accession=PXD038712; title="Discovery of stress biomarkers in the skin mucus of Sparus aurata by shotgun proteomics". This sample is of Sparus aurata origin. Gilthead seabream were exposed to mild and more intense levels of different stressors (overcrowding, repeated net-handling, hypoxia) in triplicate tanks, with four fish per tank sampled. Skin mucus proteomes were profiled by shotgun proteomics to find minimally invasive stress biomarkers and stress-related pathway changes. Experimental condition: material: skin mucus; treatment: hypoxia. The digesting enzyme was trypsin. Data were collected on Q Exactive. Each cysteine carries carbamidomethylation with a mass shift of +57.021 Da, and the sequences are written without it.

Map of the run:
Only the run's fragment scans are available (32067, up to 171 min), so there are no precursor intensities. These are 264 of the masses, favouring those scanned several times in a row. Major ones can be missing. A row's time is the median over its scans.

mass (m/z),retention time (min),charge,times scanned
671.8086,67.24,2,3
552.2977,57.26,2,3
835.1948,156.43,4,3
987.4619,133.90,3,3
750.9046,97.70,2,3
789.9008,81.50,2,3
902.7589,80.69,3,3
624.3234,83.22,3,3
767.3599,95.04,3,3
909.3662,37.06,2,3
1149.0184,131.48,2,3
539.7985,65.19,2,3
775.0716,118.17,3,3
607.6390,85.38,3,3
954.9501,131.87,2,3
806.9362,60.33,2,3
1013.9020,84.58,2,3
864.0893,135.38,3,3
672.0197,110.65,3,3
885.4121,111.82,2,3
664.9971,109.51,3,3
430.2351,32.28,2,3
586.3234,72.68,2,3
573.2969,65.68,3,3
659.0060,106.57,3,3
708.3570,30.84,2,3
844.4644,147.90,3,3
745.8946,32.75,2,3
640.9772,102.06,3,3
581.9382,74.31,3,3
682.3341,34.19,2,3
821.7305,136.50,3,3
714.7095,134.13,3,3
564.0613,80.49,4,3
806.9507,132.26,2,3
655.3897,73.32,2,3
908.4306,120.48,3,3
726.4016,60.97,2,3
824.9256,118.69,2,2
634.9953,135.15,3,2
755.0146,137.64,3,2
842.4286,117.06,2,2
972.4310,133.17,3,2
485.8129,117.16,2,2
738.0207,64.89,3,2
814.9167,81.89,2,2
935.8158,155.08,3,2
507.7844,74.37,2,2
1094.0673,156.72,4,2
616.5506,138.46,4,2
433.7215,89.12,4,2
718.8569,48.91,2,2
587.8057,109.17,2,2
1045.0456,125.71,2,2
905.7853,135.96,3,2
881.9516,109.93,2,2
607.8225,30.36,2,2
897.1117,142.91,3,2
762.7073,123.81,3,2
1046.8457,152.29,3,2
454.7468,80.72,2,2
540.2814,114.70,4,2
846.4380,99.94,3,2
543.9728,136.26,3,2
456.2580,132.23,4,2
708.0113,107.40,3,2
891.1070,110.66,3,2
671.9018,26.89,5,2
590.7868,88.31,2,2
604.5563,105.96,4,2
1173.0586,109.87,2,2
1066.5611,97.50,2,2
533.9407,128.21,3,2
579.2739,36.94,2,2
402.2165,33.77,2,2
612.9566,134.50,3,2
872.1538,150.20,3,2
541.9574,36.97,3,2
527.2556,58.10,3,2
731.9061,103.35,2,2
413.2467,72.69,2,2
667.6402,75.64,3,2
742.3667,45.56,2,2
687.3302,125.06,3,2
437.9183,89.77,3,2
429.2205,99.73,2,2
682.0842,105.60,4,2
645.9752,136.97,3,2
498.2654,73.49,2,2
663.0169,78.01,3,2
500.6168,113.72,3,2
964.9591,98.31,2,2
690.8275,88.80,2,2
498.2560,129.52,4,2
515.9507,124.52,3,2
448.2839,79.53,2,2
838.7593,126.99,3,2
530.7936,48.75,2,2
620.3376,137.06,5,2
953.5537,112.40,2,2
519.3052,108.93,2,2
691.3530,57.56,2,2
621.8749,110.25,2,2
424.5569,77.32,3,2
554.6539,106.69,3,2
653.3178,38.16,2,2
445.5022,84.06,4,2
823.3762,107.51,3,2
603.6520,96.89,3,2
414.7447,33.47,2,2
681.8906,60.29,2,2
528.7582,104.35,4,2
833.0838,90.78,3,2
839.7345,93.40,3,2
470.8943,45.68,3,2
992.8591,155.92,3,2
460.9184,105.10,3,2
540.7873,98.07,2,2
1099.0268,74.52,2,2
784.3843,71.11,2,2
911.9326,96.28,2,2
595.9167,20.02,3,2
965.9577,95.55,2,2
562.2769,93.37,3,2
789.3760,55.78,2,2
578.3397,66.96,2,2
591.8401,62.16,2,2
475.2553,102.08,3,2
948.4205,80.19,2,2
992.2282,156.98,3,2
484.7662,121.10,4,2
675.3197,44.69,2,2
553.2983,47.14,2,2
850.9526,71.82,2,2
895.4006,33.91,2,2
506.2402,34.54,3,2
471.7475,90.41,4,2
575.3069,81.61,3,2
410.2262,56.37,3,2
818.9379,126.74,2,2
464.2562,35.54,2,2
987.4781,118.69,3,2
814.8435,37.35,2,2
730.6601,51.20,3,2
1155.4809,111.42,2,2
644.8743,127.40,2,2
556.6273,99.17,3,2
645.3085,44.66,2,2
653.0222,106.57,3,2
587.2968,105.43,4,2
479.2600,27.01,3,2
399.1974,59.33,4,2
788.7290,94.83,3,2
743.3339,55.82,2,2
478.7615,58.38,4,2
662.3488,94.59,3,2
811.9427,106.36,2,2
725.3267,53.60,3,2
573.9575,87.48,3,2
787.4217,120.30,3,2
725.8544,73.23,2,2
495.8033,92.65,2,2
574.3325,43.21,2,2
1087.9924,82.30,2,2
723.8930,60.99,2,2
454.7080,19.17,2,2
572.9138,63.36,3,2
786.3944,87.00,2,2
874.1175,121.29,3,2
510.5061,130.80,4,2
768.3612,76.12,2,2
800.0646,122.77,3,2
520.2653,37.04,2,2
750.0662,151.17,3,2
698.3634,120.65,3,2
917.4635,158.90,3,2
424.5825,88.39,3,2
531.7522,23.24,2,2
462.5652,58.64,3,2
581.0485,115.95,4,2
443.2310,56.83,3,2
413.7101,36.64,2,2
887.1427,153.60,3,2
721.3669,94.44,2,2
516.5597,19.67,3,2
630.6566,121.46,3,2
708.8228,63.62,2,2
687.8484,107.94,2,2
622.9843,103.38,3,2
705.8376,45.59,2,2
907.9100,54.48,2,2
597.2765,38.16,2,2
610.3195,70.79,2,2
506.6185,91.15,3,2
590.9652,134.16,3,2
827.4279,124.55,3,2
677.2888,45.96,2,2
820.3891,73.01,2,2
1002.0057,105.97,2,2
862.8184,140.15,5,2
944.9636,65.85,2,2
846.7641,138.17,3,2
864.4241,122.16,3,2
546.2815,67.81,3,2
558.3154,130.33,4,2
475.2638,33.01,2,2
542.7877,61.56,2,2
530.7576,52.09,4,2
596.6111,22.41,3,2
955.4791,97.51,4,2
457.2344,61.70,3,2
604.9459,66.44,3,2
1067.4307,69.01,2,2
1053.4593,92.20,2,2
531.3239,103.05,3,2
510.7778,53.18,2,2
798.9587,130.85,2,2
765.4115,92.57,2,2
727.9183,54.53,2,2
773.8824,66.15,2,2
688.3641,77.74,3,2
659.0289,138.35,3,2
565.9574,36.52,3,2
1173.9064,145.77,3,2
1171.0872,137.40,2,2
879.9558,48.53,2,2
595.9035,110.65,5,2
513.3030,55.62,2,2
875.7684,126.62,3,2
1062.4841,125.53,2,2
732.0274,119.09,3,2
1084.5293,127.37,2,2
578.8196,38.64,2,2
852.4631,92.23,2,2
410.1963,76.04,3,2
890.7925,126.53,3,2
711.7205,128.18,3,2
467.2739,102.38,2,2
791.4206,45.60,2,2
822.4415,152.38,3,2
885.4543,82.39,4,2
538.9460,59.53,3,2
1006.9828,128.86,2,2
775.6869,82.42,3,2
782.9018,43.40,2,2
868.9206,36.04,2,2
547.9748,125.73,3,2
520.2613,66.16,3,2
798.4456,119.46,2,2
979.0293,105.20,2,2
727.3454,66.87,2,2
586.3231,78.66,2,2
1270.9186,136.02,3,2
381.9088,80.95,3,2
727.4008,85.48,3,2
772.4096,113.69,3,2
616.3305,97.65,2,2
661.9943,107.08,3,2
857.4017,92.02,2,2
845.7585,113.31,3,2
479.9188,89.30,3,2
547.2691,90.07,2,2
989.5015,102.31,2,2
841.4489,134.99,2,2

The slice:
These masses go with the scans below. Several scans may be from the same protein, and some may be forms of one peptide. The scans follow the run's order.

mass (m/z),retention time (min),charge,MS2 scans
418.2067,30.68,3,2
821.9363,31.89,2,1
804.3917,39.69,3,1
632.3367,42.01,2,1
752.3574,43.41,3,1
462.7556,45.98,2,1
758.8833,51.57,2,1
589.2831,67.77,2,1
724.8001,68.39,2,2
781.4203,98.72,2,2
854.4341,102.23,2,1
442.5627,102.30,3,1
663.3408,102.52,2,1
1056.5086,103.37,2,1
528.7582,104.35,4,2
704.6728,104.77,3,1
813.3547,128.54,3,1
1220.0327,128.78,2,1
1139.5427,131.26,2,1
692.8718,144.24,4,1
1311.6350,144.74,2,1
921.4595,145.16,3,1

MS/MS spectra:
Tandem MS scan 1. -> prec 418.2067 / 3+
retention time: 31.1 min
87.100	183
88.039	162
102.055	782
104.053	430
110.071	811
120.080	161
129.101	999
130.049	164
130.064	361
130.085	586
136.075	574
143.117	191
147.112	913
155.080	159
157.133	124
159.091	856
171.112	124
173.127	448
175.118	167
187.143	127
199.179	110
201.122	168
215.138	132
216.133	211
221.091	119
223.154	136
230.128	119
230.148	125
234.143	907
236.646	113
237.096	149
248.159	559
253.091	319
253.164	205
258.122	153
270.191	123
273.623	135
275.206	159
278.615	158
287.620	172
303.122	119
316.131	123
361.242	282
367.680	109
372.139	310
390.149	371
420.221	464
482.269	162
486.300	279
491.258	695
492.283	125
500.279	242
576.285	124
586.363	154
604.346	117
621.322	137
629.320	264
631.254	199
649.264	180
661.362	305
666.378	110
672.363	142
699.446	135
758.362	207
Peptide: DHHTTGLAWSK
How sure: 99%
Marked peaks: 88.039: a1, 110.071: imm. H, 129.101: y1-18, 130.085: y1-17, 143.117: internal GL-28, 147.112: y1, 159.091: imm. W, 171.112: internal GL, 216.133: y2-18, 230.128: internal AW-28, 234.143: y2, 237.096: b4-18^2, 253.091: b2, 258.122: internal AW, 287.620: b5-18^2, 316.131: b6-18^2, 372.139: b3-18, 390.149: b3, 420.221: y3, 491.258: y4, 604.346: y5, 631.254: b6-18, 649.264: b6, 661.362: y6

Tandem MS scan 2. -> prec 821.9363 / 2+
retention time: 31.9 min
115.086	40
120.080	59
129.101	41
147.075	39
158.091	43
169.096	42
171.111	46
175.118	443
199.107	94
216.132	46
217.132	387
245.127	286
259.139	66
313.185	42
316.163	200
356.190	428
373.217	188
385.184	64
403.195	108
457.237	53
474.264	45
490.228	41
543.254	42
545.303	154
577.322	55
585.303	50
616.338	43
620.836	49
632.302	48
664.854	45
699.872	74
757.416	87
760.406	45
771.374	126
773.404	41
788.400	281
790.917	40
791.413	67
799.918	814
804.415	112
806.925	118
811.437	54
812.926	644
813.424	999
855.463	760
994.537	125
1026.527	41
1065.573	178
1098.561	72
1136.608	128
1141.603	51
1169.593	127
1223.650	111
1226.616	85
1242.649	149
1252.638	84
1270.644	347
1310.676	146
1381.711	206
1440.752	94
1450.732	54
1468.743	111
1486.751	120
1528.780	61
Peptide: PFASSAARPAAAATPTR
How sure: 99%
Marked peaks: 120.080: imm. F, 158.091: y1-17, 169.096: internal PA, 171.111: internal TP-28, 175.118: y1, 199.107: internal TP, 217.132: a2, 245.127: b2, 259.139: y2-17, 316.163: b3, 356.190: y3-17, 373.217: y3, 385.184: b4-18, 403.195: b4, 457.237: y4-17, 474.264: y4, 490.228: b5, 543.254: b6-18, 545.303: y5, 577.322: y12^2, 585.303: b13^2, 616.338: y6, 620.836: y13^2, 632.302: b7, 699.872: y15^2, 760.406: a8, 771.374: b8-17, 773.404: y16^2, 788.400: b8, 812.926: precursor-18^2, 813.424: precursor-17^2, 855.463: y9, 994.537: y10-17, 1065.573: y11-17, 1098.561: b12, 1136.608: y12-17, 1141.603: a13, 1169.593: b13, 1223.650: y13-17, 1242.649: a14, 1252.638: b14-18, 1270.644: b14, 1310.676: y14-17, 1381.711: y15-17, 1440.752: a16, 1450.732: b16-18, 1468.743: b16, 1528.780: y16-17

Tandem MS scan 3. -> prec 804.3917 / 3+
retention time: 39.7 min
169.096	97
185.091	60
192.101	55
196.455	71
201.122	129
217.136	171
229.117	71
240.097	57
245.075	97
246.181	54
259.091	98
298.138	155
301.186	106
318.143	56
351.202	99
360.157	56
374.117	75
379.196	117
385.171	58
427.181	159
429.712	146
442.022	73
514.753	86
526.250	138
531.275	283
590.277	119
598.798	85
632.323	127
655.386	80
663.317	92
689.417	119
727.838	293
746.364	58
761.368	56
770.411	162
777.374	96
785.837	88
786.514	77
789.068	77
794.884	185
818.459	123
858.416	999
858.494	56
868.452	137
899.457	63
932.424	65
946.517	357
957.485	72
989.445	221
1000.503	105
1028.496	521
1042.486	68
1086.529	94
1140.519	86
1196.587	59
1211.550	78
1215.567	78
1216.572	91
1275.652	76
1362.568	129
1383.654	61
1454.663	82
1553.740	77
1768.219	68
Peptide: RKAEAVDEEPAEEVPETPASEK
How sure: 99%
Marked peaks: 169.096: internal PA, 201.122: internal EV-28, 229.117: internal EV, 245.075: internal DE, 259.091: internal EE, 298.138: internal EPA, 374.117: internal DEE, 385.171: internal PASE, 427.181: internal EEPA, 429.712: y8^2, 514.753: b9^2, 526.250: internal PAEEV, 531.275: y5, 598.798: b11^2, 632.323: y6, 655.386: b6, 663.317: b12^2, 727.838: b13^2, 761.368: y7, 770.411: b7, 777.374: b14^2, 858.416: y8, 899.457: b8, 932.424: b17-17^2, 957.485: y9, 1000.503: a9, 1028.496: b9, 1086.529: y10, 1196.587: b11, 1215.567: y11, 1216.572: y11 M+1, 1383.654: y13, 1454.663: b13, 1553.740: b14

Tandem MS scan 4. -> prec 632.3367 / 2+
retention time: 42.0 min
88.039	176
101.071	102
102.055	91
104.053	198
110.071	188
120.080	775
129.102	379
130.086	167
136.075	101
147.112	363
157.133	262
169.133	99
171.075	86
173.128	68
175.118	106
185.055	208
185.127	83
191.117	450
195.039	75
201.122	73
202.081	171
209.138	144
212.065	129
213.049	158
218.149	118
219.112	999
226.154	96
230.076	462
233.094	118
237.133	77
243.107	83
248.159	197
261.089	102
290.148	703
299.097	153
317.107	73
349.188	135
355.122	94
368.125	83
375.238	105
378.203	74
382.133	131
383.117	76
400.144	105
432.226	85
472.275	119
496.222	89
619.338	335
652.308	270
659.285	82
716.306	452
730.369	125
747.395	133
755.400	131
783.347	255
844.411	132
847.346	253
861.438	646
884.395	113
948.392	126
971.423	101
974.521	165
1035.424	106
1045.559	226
Peptide: FAAINQGSNITK
How sure: 99%
Marked peaks: 101.071: imm. Q, 120.080: imm. F, 129.102: y1-18, 130.086: y1-17, 147.112: y1, 157.133: internal AI-28, 185.127: internal AI, 191.117: a2, 202.081: internal SN, 219.112: b2, 243.107: internal NQ, 248.159: y2, 290.148: b3, 619.338: y6, 730.369: y7-17, 747.395: y7, 844.411: y8-17, 861.438: y8, 974.521: y9, 1045.559: y10

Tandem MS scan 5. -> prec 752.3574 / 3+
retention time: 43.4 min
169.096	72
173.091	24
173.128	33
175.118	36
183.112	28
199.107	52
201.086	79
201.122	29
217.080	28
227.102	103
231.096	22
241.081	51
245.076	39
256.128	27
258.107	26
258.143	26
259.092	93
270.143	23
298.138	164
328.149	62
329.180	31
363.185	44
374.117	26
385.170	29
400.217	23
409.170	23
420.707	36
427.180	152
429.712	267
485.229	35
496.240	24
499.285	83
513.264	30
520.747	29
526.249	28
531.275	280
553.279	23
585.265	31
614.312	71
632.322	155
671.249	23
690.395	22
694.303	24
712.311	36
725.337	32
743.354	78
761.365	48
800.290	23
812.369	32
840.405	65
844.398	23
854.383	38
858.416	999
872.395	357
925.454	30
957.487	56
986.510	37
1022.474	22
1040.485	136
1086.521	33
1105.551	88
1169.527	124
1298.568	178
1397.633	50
Compared with scan 3, the neutral mass is about 156.10 Da lighter. Shared peaks include that scan's y5, y6, y7, y8, y8^2, y9 and y10. Moved by the same mass: scan 3's b6 to 499.285 (b5 here), b7 to 614.312 (b6 here), b8 to 743.354 (b7 here), b9 to 872.395 (b8 here), b11 to 1040.485 (b10 here).
Peptide: KAEAVDEEPAEEVPETPASEK
How sure: 99%
Marked peaks: 169.096: internal PA, 173.091: y3-18^2, 183.112: b2-17, 199.107: internal TP, 201.086: internal AE, 217.080: internal SE, 227.102: internal EP, 231.096: internal ET, 241.081: internal EE-18, 245.076: internal DE, 256.128: internal PAS, 258.143: y2-18, 259.092: internal EE, 270.143: internal TPA, 298.138: internal EPA, 328.149: internal PET, 329.180: b3, 363.185: y3, 374.117: internal DEE, 385.170: internal PASE, 400.217: b4, 420.707: y8-18^2, 427.180: internal EEPA, 429.712: y8^2, 485.229: b9^2, 496.240: internal PETPA, 499.285: b5, 513.264: y5-18, 520.747: b10^2, 526.249: internal PAEEV, 531.275: y5, 585.265: b11^2, 614.312: b6, 632.322: y6, 725.337: b7-18, 743.354: b7, 761.365: y7, 812.369: b15^2, 840.405: y8-18, 844.398: a8, 854.383: b8-18, 858.416: y8, 872.395: b8, 957.487: y9, 1022.474: b10-18, 1040.485: b10, 1086.521: y10, 1169.527: b11, 1298.568: b12, 1397.633: b13

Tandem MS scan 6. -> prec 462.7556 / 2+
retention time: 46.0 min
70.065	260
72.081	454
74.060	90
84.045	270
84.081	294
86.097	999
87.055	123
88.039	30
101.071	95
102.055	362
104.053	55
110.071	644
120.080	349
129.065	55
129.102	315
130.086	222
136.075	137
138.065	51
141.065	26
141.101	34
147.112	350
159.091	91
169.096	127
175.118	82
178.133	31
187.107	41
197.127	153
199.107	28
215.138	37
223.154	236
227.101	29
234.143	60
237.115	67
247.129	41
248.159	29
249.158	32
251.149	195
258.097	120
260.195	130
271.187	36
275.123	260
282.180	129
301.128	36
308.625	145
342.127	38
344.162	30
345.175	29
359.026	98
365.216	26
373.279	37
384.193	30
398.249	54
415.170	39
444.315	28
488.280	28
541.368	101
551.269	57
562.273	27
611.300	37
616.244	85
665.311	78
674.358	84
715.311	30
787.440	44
Peptide: HLWNNIK
How sure: 99%
Marked peaks: 84.081: imm. K-17, 86.097: imm. L/I, 87.055: imm. N, 110.071: imm. H, 129.102: y1-18, 130.086: y1-17, 147.112: y1, 159.091: imm. W, 223.154: a2, 251.149: b2, 260.195: y2, 415.170: internal WNN, 488.280: y4, 551.269: b4, 665.311: b5, 674.358: y5, 787.440: y6

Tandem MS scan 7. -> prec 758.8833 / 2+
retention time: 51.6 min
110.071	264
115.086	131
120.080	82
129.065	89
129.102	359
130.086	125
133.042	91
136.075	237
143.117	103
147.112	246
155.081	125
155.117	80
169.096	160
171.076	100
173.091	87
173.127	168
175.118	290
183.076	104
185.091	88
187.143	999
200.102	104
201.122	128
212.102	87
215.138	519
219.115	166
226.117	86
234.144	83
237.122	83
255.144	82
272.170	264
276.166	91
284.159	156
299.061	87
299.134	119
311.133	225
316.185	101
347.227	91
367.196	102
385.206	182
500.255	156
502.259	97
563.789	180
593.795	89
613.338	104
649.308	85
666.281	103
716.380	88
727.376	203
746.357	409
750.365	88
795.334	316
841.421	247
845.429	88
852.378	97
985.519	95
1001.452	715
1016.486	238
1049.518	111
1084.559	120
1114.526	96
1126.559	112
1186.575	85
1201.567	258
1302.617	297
Peptide: TITSICNNLNNPR
How sure: 99%
Marked peaks: 133.042: imm. C(cam), 173.127: internal SI-28, 175.118: y1, 187.143: a2, 201.122: internal SI, 212.102: internal NP, 215.138: b2, 255.144: y2-17, 272.170: y2, 316.185: b3, 385.206: b4-18, 500.255: y4, 613.338: y5, 727.376: y6, 750.365: precursor-17^2, 841.421: y7, 1001.452: y8, 1114.526: y9, 1201.567: y10, 1302.617: y11

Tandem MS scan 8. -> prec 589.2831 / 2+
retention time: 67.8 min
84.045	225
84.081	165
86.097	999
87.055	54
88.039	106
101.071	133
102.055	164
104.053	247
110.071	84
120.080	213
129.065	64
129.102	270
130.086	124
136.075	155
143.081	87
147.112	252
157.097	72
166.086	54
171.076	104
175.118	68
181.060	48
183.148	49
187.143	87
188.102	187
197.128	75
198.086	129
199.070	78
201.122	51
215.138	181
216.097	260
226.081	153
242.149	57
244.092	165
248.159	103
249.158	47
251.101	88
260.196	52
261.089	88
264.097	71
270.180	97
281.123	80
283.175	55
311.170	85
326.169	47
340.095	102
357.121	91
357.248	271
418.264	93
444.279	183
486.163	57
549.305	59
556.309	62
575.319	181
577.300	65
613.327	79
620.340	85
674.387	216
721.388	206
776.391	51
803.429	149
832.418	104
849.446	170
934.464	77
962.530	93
Peptide: ENMEVMSPLK
How sure: 99%
Marked peaks: 84.045: imm. E-18, 84.081: imm. K-17, 86.097: imm. L/I, 87.055: imm. N, 102.055: a1, 104.053: imm. M, 129.102: y1-18, 130.086: y1-17, 147.112: y1, 216.097: a2, 226.081: b2-18, 244.092: b2, 260.196: y2, 261.089: internal ME, 357.121: b3-18, 357.248: y3, 444.279: y4, 486.163: b4-18, 575.319: y5, 674.387: y6, 803.429: y7, 934.464: y8

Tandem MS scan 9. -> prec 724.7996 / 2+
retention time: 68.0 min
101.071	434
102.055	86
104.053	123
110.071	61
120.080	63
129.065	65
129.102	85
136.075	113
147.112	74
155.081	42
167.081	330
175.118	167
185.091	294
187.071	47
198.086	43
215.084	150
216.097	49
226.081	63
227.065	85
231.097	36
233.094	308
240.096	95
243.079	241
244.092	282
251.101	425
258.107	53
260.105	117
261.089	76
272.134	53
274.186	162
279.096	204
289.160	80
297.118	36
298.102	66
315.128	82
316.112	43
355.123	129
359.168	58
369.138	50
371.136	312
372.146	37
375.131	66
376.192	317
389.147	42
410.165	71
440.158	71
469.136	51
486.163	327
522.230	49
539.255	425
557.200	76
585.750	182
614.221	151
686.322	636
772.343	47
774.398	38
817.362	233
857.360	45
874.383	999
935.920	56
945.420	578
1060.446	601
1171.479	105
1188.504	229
Peptide: EMQDAGMFYSNR
How sure: 99%
Marked peaks: 101.071: imm. Q, 102.055: a1, 104.053: imm. M, 120.080: imm. F, 129.065: internal AG, 136.075: imm. Y, 175.118: y1, 187.071: internal DA, 216.097: internal QD-28, 233.094: a2, 243.079: b2-18, 244.092: internal QD, 251.101: internal YS, 260.105: internal MQ, 261.089: b2, 272.134: y2-17, 289.160: y2, 315.128: internal QDA, 359.168: y3-17, 371.136: b3-18, 372.146: internal QDAG, 375.131: internal MQD, 376.192: y3, 389.147: b3, 486.163: b4-18, 522.230: y4-17, 539.255: y4, 557.200: b5-18, 585.750: y10-18^2, 614.221: b6-18, 686.322: y5, 817.362: y6, 857.360: y7-17, 874.383: y7, 945.420: y8, 1060.446: y9, 1171.479: y10-17, 1188.504: y10

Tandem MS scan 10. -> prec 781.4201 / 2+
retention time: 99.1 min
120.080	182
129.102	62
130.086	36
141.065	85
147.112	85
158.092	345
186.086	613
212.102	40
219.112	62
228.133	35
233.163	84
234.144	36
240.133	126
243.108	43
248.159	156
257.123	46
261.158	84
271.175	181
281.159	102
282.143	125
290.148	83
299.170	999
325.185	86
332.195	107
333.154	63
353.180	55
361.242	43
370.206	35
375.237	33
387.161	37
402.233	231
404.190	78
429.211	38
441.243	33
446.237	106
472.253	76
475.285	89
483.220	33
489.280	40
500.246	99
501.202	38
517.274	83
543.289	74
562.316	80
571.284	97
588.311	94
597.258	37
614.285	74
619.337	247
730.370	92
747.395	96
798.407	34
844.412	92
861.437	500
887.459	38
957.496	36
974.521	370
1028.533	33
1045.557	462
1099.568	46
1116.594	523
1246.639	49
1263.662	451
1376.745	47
Against scan 4, the neutral mass is about 298.17 Da heavier. Shared peaks include scan 4's y1, y2, y6, y7, y8, y9 and y10. Moved by the same mass: scan 4's b2 to 517.274 (b5 here), b3 to 588.311 (b6 here).
Peptide: NALFAAINQGSNITK
How sure: 99%
Marked peaks: 120.080: imm. F, 129.102: y1-18, 130.086: y1-17, 147.112: y1, 158.092: a2, 186.086: b2, 219.112: internal FA, 228.133: internal IN, 233.163: internal LF-28, 243.108: internal NQ, 248.159: y2, 261.158: internal LF, 271.175: a3, 281.159: b3-18, 282.143: b3-17, 290.148: internal FAA, 299.170: b3, 332.195: internal ALF, 361.242: y3, 370.206: internal AAIN, 387.161: internal NQGS, 429.211: b4-17, 446.237: b4, 475.285: y4, 489.280: a5, 500.246: b5-17, 517.274: b5, 562.316: y5, 571.284: b6-17, 588.311: b6, 619.337: y6, 730.370: y7-17, 747.395: y7, 798.407: b8-17, 844.412: y8-17, 861.437: y8, 957.496: y9-17, 974.521: y9, 1028.533: y10-17, 1045.557: y10, 1099.568: y11-17, 1116.594: y11, 1246.639: y12-17, 1263.662: y12, 1376.745: y13

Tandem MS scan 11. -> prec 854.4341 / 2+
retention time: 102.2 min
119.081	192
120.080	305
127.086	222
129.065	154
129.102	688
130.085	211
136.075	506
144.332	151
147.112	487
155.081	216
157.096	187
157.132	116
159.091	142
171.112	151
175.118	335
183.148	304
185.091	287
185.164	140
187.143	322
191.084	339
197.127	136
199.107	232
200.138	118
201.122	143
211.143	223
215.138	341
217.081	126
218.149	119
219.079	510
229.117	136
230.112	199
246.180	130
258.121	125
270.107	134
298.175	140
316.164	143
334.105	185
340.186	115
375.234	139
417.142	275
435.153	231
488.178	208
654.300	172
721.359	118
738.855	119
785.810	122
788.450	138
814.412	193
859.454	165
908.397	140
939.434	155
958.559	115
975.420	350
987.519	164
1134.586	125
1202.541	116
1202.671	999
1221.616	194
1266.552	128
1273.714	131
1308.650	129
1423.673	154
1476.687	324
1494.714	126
Peptide: M[Oxidation]ADTAPFAVQAEVTLK
How sure: 90%
Marked peaks: 120.080: imm. F, 129.102: y1-18, 130.085: y1-17, 147.112: y1, 155.081: b2-64, 191.084: a2, 219.079: b2, 270.107: b3-64, 316.164: internal APF, 334.105: b3, 417.142: b4-18, 435.153: b4, 488.178: b5-18, 788.450: y7, 958.559: y9, 1202.671: y11, 1273.714: y12

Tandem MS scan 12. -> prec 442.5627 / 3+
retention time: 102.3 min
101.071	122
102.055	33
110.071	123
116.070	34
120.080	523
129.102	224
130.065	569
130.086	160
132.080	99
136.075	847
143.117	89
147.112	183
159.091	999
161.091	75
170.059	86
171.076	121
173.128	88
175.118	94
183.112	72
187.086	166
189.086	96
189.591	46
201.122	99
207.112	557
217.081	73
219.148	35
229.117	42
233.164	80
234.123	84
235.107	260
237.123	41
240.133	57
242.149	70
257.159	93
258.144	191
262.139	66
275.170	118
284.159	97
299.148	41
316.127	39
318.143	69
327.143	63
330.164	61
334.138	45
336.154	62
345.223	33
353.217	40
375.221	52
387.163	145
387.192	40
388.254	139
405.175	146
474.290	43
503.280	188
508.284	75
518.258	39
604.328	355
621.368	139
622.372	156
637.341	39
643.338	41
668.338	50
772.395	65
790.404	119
Peptide: AYTSIWTDLQK
How sure: 99%
Marked peaks: 101.071: imm. Q, 129.102: y1-18, 130.086: y1-17, 136.075: imm. Y, 147.112: y1, 159.091: imm. W, 161.091: internal TS-28, 171.076: internal TS-18, 173.128: internal SI-28, 183.112: internal SI-18, 189.086: internal TS, 201.122: internal SI, 207.112: a2, 217.081: internal TD, 229.117: internal DL, 235.107: b2, 242.149: internal LQ, 257.159: y2-18, 258.144: y2-17, 275.170: y2, 318.143: b3-18, 330.164: internal TDL, 336.154: b3, 387.192: y6-17^2, 388.254: y3, 405.175: b4-18, 503.280: y4, 518.258: b5-18, 604.328: y5, 772.395: y6-18, 790.404: y6

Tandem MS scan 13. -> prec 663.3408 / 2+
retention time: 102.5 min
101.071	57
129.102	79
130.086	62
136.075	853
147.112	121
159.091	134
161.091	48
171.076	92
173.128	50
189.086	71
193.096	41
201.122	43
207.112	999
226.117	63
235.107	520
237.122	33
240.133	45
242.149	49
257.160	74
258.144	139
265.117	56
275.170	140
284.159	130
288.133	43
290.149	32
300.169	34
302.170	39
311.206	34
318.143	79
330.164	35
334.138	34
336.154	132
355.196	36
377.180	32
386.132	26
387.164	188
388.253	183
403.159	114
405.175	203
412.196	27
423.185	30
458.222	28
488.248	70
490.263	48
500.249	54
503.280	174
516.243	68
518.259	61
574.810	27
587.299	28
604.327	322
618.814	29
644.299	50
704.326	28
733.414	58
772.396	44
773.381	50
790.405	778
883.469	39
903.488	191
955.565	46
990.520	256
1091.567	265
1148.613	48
Same neutral mass as scan 12, in a different charge state and at about the same time. The peaks in common include that scan's b2, b3, y1, y2, y3, y4, y5 and y6.
Peptide: AYTSIWTDLQK
How sure: 99%
Marked peaks: 101.071: imm. Q, 129.102: y1-18, 130.086: y1-17, 136.075: imm. Y, 147.112: y1, 159.091: imm. W, 161.091: internal TS-28, 171.076: internal TS-18, 173.128: internal SI-28, 189.086: internal TS, 201.122: internal SI, 207.112: a2, 235.107: b2, 237.122: internal YT-28, 242.149: internal LQ, 257.160: y2-18, 258.144: y2-17, 265.117: internal YT, 275.170: y2, 284.159: internal TSI-18, 288.133: internal WT, 300.169: internal IW, 302.170: internal TSI, 318.143: b3-18, 330.164: internal TDL, 336.154: b3, 388.253: y3, 403.159: internal WTD, 405.175: b4-18, 423.185: b4, 458.222: internal TDLQ, 488.248: internal TSIW, 503.280: y4, 516.243: internal IWTD, 518.259: b5-18, 587.299: y5-17, 604.327: y5, 618.814: y10-18^2, 772.396: y6-18, 773.381: y6-17, 790.405: y6, 903.488: y7, 990.520: y8, 1091.567: y9

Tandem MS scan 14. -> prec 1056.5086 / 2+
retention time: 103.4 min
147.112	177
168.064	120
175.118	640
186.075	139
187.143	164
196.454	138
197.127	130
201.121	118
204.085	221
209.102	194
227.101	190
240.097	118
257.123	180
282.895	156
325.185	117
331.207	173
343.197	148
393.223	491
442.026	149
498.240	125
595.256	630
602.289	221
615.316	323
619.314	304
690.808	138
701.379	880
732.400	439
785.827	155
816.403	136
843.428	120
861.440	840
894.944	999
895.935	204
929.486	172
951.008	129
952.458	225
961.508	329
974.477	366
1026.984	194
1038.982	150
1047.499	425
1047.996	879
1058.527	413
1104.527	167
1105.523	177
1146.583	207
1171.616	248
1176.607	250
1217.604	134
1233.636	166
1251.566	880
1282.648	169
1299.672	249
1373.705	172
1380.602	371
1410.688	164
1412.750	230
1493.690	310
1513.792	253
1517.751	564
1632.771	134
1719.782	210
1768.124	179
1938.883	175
Peptide: AHDRDGSGVIGADELPEAFR
How sure: 99%
Marked peaks: 175.118: y1, 209.102: b2, 227.101: internal PE, 393.223: y3, 595.256: b5, 602.289: y5-17, 619.314: y5, 690.808: b14^2, 732.400: y6, 843.428: y7-18, 861.440: y7, 894.944: y17^2, 952.458: y18^2, 1047.499: y9, 1047.996: precursor-17^2, 1104.527: y10, 1105.523: y10 M+1, 1217.604: y11, 1251.566: b13, 1373.705: y13, 1380.602: b14, 1493.690: b15, 1517.751: y15, 1632.771: y16, 1719.782: b17

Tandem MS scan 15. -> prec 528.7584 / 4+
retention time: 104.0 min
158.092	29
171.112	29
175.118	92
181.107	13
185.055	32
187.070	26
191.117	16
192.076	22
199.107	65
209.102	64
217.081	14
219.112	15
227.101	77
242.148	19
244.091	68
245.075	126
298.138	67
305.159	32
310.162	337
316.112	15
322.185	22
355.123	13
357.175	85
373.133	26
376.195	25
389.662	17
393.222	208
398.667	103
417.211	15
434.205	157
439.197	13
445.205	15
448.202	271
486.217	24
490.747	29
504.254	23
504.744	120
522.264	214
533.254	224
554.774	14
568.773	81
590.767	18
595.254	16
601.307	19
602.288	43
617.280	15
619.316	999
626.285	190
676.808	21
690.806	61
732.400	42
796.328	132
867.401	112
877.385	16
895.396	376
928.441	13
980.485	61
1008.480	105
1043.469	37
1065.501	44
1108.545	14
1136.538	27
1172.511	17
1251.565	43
The same neutral mass as scan 14, at another charge. The peaks in common include that scan's b2, b5, b13, b14^2, y1, y3, y5 and y6.
Peptide: AHDRDGSGVIGADELPEAFR
How sure: 99%
Marked peaks: 158.092: y1-17, 171.112: internal IG, 175.118: y1, 181.107: a2, 187.070: internal AD, 191.117: internal AF-28, 199.107: internal PE-28, 209.102: b2, 217.081: internal DE-28, 219.112: internal AF, 227.101: internal PE, 242.148: internal IGA, 244.091: internal GAD, 245.075: internal DE, 298.138: internal PEA, 305.159: y2-17, 310.162: y5^2, 316.112: internal ADE, 322.185: y2, 357.175: internal IGAD, 373.133: internal GADE, 376.195: y3-17, 389.662: b8-18^2, 393.222: y3, 398.667: b8^2, 439.197: b9-18^2, 445.205: internal PEAF, 448.202: b9^2, 504.254: y4-18, 504.744: b10^2, 522.264: y4, 533.254: b11^2, 568.773: b12^2, 595.254: b5, 601.307: y5-18, 602.288: y5-17, 617.280: b13-18^2, 619.316: y5, 626.285: b13^2, 690.806: b14^2, 732.400: y6, 796.328: b8, 867.401: a9, 877.385: b9-18, 895.396: b9, 980.485: a10, 1008.480: b10, 1065.501: b11, 1108.545: a12, 1136.538: b12, 1251.565: b13

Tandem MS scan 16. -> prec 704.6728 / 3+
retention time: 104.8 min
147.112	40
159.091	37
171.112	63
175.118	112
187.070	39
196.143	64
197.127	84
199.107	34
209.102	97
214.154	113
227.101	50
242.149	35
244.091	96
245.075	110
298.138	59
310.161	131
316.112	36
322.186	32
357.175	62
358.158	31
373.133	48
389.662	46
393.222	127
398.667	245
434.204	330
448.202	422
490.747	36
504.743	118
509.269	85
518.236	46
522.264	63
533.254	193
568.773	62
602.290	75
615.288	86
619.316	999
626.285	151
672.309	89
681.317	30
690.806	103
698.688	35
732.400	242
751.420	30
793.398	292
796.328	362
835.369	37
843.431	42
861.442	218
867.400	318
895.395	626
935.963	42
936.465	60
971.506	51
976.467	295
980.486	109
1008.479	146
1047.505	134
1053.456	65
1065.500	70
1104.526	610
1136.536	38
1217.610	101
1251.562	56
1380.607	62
The same neutral mass as scan 14, at another charge. The peaks in common include that scan's y1, y3, y5, y6, y7, y9, y10 and y11.
Peptide: AHDRDGSGVIGADELPEAFR
How sure: 99%
Marked peaks: 171.112: internal IG, 175.118: y1, 187.070: internal AD, 199.107: internal PE-28, 209.102: b2, 227.101: internal PE, 242.149: internal IGA, 244.091: internal GAD, 245.075: internal DE, 298.138: internal PEA, 310.161: y5^2, 316.112: internal ADE, 322.186: y2, 357.175: internal IGAD, 358.158: internal DEL, 373.133: internal GADE, 389.662: b8-18^2, 393.222: y3, 398.667: b8^2, 448.202: b9^2, 504.743: b10^2, 522.264: y4, 533.254: b11^2, 568.773: b12^2, 602.290: y5-17, 619.316: y5, 626.285: b13^2, 690.806: b14^2, 732.400: y6, 796.328: b8, 843.431: y7-18, 861.442: y7, 867.400: a9, 895.395: b9, 976.467: y8, 980.486: a10, 1008.479: b10, 1047.505: y9, 1065.500: b11, 1104.526: y10, 1136.536: b12, 1217.610: y11, 1251.562: b13, 1380.607: b14

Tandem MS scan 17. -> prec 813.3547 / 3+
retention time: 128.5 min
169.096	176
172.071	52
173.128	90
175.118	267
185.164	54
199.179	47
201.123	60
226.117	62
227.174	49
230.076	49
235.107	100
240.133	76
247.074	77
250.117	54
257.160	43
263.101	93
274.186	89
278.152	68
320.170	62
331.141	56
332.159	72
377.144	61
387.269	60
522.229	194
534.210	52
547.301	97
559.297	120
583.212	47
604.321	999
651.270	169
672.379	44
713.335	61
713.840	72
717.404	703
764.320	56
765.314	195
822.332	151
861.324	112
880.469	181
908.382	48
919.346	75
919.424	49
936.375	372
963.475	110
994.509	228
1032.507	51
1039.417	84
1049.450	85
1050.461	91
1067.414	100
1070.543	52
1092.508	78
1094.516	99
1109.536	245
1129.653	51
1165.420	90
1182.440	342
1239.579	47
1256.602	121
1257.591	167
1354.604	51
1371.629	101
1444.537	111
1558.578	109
Peptide: RYSDENGNMDFDNYIGCLVR
How sure: 99%
Marked peaks: 172.071: internal NG, 175.118: y1, 230.076: internal DN, 235.107: internal DF-28, 247.074: internal MD, 257.160: y2-17, 263.101: internal DF, 274.186: y2, 320.170: b2, 331.141: internal IGC, 377.144: internal FDN, 387.269: y3, 522.229: b4, 534.210: b9^2, 547.301: y4, 583.212: b10-17^2, 604.321: y5, 651.270: b5, 717.404: y6, 765.314: b6, 822.332: b7, 861.324: b14^2, 880.469: y7, 908.382: a8, 919.346: b8-17, 936.375: b8, 994.509: y8, 1039.417: a9, 1067.414: b9, 1092.508: y9-17, 1109.536: y9, 1165.420: b10-17, 1182.440: b10, 1239.579: y10-17, 1256.602: y10, 1354.604: y11-17, 1371.629: y11, 1444.537: b12, 1558.578: b13

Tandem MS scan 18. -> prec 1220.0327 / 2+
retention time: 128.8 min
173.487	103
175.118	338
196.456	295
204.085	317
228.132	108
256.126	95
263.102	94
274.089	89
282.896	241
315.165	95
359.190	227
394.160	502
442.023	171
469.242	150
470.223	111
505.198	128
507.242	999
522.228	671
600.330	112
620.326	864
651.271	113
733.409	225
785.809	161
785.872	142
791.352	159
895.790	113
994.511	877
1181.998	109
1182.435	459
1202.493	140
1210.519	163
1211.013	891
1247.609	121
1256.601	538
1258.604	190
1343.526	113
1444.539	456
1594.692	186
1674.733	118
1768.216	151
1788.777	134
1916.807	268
Peptide: RYSDENGNMDFDNYIGCLVR with an M+1 precursor
How sure: 90%
Marked peaks: 175.118: y1, 263.102: internal DF, 505.198: b4-17, 522.228: b4, 651.271: b5, 994.511: y8, 1182.435: b10, 1210.519: precursor-18^2, 1211.013: precursor-17^2, 1256.601: y10, 1444.539: b12, 1916.807: y16

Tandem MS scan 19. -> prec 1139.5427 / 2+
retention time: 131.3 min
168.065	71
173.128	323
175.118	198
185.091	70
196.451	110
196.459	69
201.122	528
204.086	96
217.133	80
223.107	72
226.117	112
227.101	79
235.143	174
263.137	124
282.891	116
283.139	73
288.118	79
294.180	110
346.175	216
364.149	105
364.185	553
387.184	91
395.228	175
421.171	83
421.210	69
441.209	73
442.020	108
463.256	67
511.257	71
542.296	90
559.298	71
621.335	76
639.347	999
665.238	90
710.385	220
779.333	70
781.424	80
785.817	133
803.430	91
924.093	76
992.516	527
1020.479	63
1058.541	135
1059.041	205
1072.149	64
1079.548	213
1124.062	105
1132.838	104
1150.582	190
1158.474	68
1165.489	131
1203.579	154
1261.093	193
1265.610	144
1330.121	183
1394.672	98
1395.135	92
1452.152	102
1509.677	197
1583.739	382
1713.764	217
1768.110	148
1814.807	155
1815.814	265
Peptide: no confident match

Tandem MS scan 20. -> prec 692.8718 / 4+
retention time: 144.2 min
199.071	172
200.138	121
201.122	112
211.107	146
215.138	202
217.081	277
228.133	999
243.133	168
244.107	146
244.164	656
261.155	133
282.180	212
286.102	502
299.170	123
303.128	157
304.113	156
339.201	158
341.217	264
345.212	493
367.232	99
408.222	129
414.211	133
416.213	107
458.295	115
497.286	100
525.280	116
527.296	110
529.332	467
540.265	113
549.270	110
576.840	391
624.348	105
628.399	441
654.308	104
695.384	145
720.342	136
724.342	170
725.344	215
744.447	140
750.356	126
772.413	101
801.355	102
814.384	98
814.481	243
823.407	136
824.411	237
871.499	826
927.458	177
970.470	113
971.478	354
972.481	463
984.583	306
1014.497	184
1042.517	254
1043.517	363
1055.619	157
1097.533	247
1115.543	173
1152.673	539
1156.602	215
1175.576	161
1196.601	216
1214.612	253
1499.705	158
Peptide: SSQLFNHLSTVSESVPALGWVAITPK
How sure: 99%
Marked peaks: 199.071: internal SE-18, 201.122: internal LS, 215.138: internal IT, 217.081: internal SE, 244.107: internal GW, 244.164: y2, 282.180: internal PAL, 286.102: b3-17, 303.128: b3, 304.113: internal SES, 339.201: internal PALG, 345.212: y3, 414.211: internal GWVA, 416.213: b4, 458.295: y4, 525.280: internal PALGW, 529.332: y5, 549.270: b10-18^2, 576.840: y11^2, 624.348: internal PALGWV, 628.399: y6, 750.356: b14-18^2, 814.384: b7, 814.481: y7, 871.499: y8, 927.458: b8, 984.583: y9, 1014.497: b9, 1055.619: y10, 1097.533: b10-18, 1115.543: b10, 1152.673: y11, 1196.601: b11-18, 1214.612: b11, 1499.705: b14-18

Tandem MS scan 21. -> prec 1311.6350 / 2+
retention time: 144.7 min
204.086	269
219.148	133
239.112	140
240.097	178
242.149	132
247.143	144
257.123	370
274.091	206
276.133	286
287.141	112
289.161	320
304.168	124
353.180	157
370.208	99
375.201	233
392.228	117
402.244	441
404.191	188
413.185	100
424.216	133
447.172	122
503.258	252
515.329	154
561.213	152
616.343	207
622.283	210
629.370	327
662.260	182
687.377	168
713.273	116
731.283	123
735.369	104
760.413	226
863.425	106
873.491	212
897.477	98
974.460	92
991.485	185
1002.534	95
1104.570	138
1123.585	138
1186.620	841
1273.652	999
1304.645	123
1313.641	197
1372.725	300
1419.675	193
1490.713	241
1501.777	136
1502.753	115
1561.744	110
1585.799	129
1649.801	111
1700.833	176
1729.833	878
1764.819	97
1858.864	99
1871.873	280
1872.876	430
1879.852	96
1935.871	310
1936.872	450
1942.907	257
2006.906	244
Peptide: VFQQLAGDDM[Oxidation]EVSPSELMNILNR
How sure: 99%
Marked peaks: 219.148: a2, 242.149: internal QL, 247.143: b2, 257.123: internal QQ, 276.133: internal FQ, 289.161: y2, 370.208: internal QQL, 375.201: b3, 402.244: y3, 404.191: internal FQQ, 503.258: b4, 515.329: y4, 616.343: b5, 629.370: y5, 687.377: b6, 760.413: y6, 873.491: y7, 974.460: b9, 1002.534: y8, 1186.620: y10, 1273.652: y11, 1372.725: y12, 1871.873: y17-64, 1872.876: y17-64 M+1, 1935.871: y17, 1936.872: y17 M+1, 1942.907: y18-64, 2006.906: y18

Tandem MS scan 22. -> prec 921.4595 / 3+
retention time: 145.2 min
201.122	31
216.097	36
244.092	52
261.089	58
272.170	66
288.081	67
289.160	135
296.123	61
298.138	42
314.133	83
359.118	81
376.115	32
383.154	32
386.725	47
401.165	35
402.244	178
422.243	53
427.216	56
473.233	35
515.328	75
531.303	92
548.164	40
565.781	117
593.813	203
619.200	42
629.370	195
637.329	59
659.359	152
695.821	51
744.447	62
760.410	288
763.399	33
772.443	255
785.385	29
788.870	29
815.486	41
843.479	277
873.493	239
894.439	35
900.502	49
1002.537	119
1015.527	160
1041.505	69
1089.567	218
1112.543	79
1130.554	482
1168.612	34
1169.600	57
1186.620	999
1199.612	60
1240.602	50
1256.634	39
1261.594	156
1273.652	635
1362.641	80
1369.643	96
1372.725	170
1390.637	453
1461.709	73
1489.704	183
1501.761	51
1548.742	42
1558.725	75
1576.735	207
Compared with scan 21, the neutral mass is about 140.10 Da heavier. The peaks in common include that scan's y4, y5, y6, y7, y8, y10, y11 and y12.
Peptide: RVFQQLAGDDMEVSPSELMNILNR
How sure: 99%
Marked peaks: 244.092: internal AGD, 261.089: internal ME, 288.081: internal GDD, 289.160: y2, 296.123: internal PSE-18, 314.133: internal PSE, 359.118: internal AGDD, 376.115: internal DME, 386.725: b6^2, 401.165: internal SPSE, 402.244: y3, 422.243: b7^2, 427.216: internal PSEL, 515.328: y4, 531.303: b4, 565.781: b10^2, 593.813: y10^2, 629.370: y5, 637.329: y11^2, 659.359: b5, 695.821: b12^2, 744.447: a6, 760.410: y6, 772.443: b6, 788.870: b14^2, 815.486: a7, 843.479: b7, 873.493: y7, 900.502: b8, 1002.537: y8, 1015.527: b9, 1089.567: y9, 1112.543: b10-18, 1130.554: b10, 1168.612: y10-18, 1169.600: y10-17, 1186.620: y10, 1256.634: y11-17, 1261.594: b11, 1273.652: y11, 1362.641: a12, 1372.725: y12, 1390.637: b12, 1461.709: a13, 1489.704: b13, 1501.761: y13, 1548.742: a14, 1558.725: b14-18, 1576.735: b14

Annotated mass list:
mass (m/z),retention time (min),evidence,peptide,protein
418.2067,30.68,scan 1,DHHTTGLAWSK,CAP1
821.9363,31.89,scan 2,PFASSAARPAAAATPTR,CAP1
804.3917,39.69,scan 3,RKAEAVDEEPAEEVPETPASEK,NOP56
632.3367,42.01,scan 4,FAAINQGSNITK,CAP1
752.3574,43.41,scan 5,KAEAVDEEPAEEVPETPASEK,NOP56
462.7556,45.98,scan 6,HLWNNIK,capns1a
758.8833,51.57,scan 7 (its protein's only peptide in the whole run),TITSICNNLNNPR,mpx (rests on one peptide)
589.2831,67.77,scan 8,ENMEVMSPLK,ACTL6A
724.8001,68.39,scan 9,EMQDAGMFYSNR,CAP1
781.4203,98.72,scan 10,NALFAAINQGSNITK,CAP1
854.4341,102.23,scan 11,M[Oxidation]ADTAPFAVQAEVTLK,carbonyl reductase (NADPH) (K7P680)
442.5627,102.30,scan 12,AYTSIWTDLQK,CAP1
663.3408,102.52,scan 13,AYTSIWTDLQK,CAP1
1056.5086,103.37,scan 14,AHDRDGSGVIGADELPEAFR,capns1a
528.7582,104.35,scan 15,AHDRDGSGVIGADELPEAFR,capns1a
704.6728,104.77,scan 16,AHDRDGSGVIGADELPEAFR,capns1a
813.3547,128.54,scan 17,RYSDENGNMDFDNYIGCLVR,capns1a
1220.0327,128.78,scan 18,RYSDENGNMDFDNYIGCLVR with an M+1 precursor,capns1a
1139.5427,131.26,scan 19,unknown,-
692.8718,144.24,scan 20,SSQLFNHLSTVSESVPALGWVAITPK,CAP1
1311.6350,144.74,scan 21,VFQQLAGDDM[Oxidation]EVSPSELMNILNR,capns1a
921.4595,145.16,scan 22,RVFQQLAGDDMEVSPSELMNILNR,capns1a

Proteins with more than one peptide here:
- Scans 1, 2, 4, 9, 10, 12, 13 and 20: 7 peptides of Adenylyl cyclase-associated protein (CAP1, A0A671U7N5). These scans cover residues 124-149, 156-167, 185-195, 199-209, 258-272 and 302-318 of its 477 residues.
- Scans 3 and 5: 2 peptides of Nucleolar protein 56 (NOP56, A0A671U415). These scans cover residues 519-540 of its 551 residues.
- Scans 6, 14, 15, 16, 17, 18, 21 and 22: 5 peptides of Calpain small 1a (capns1a, U5YQT2). These scans cover residues 51-74, 114-120, 128-147 and 164-183 of its 216 residues.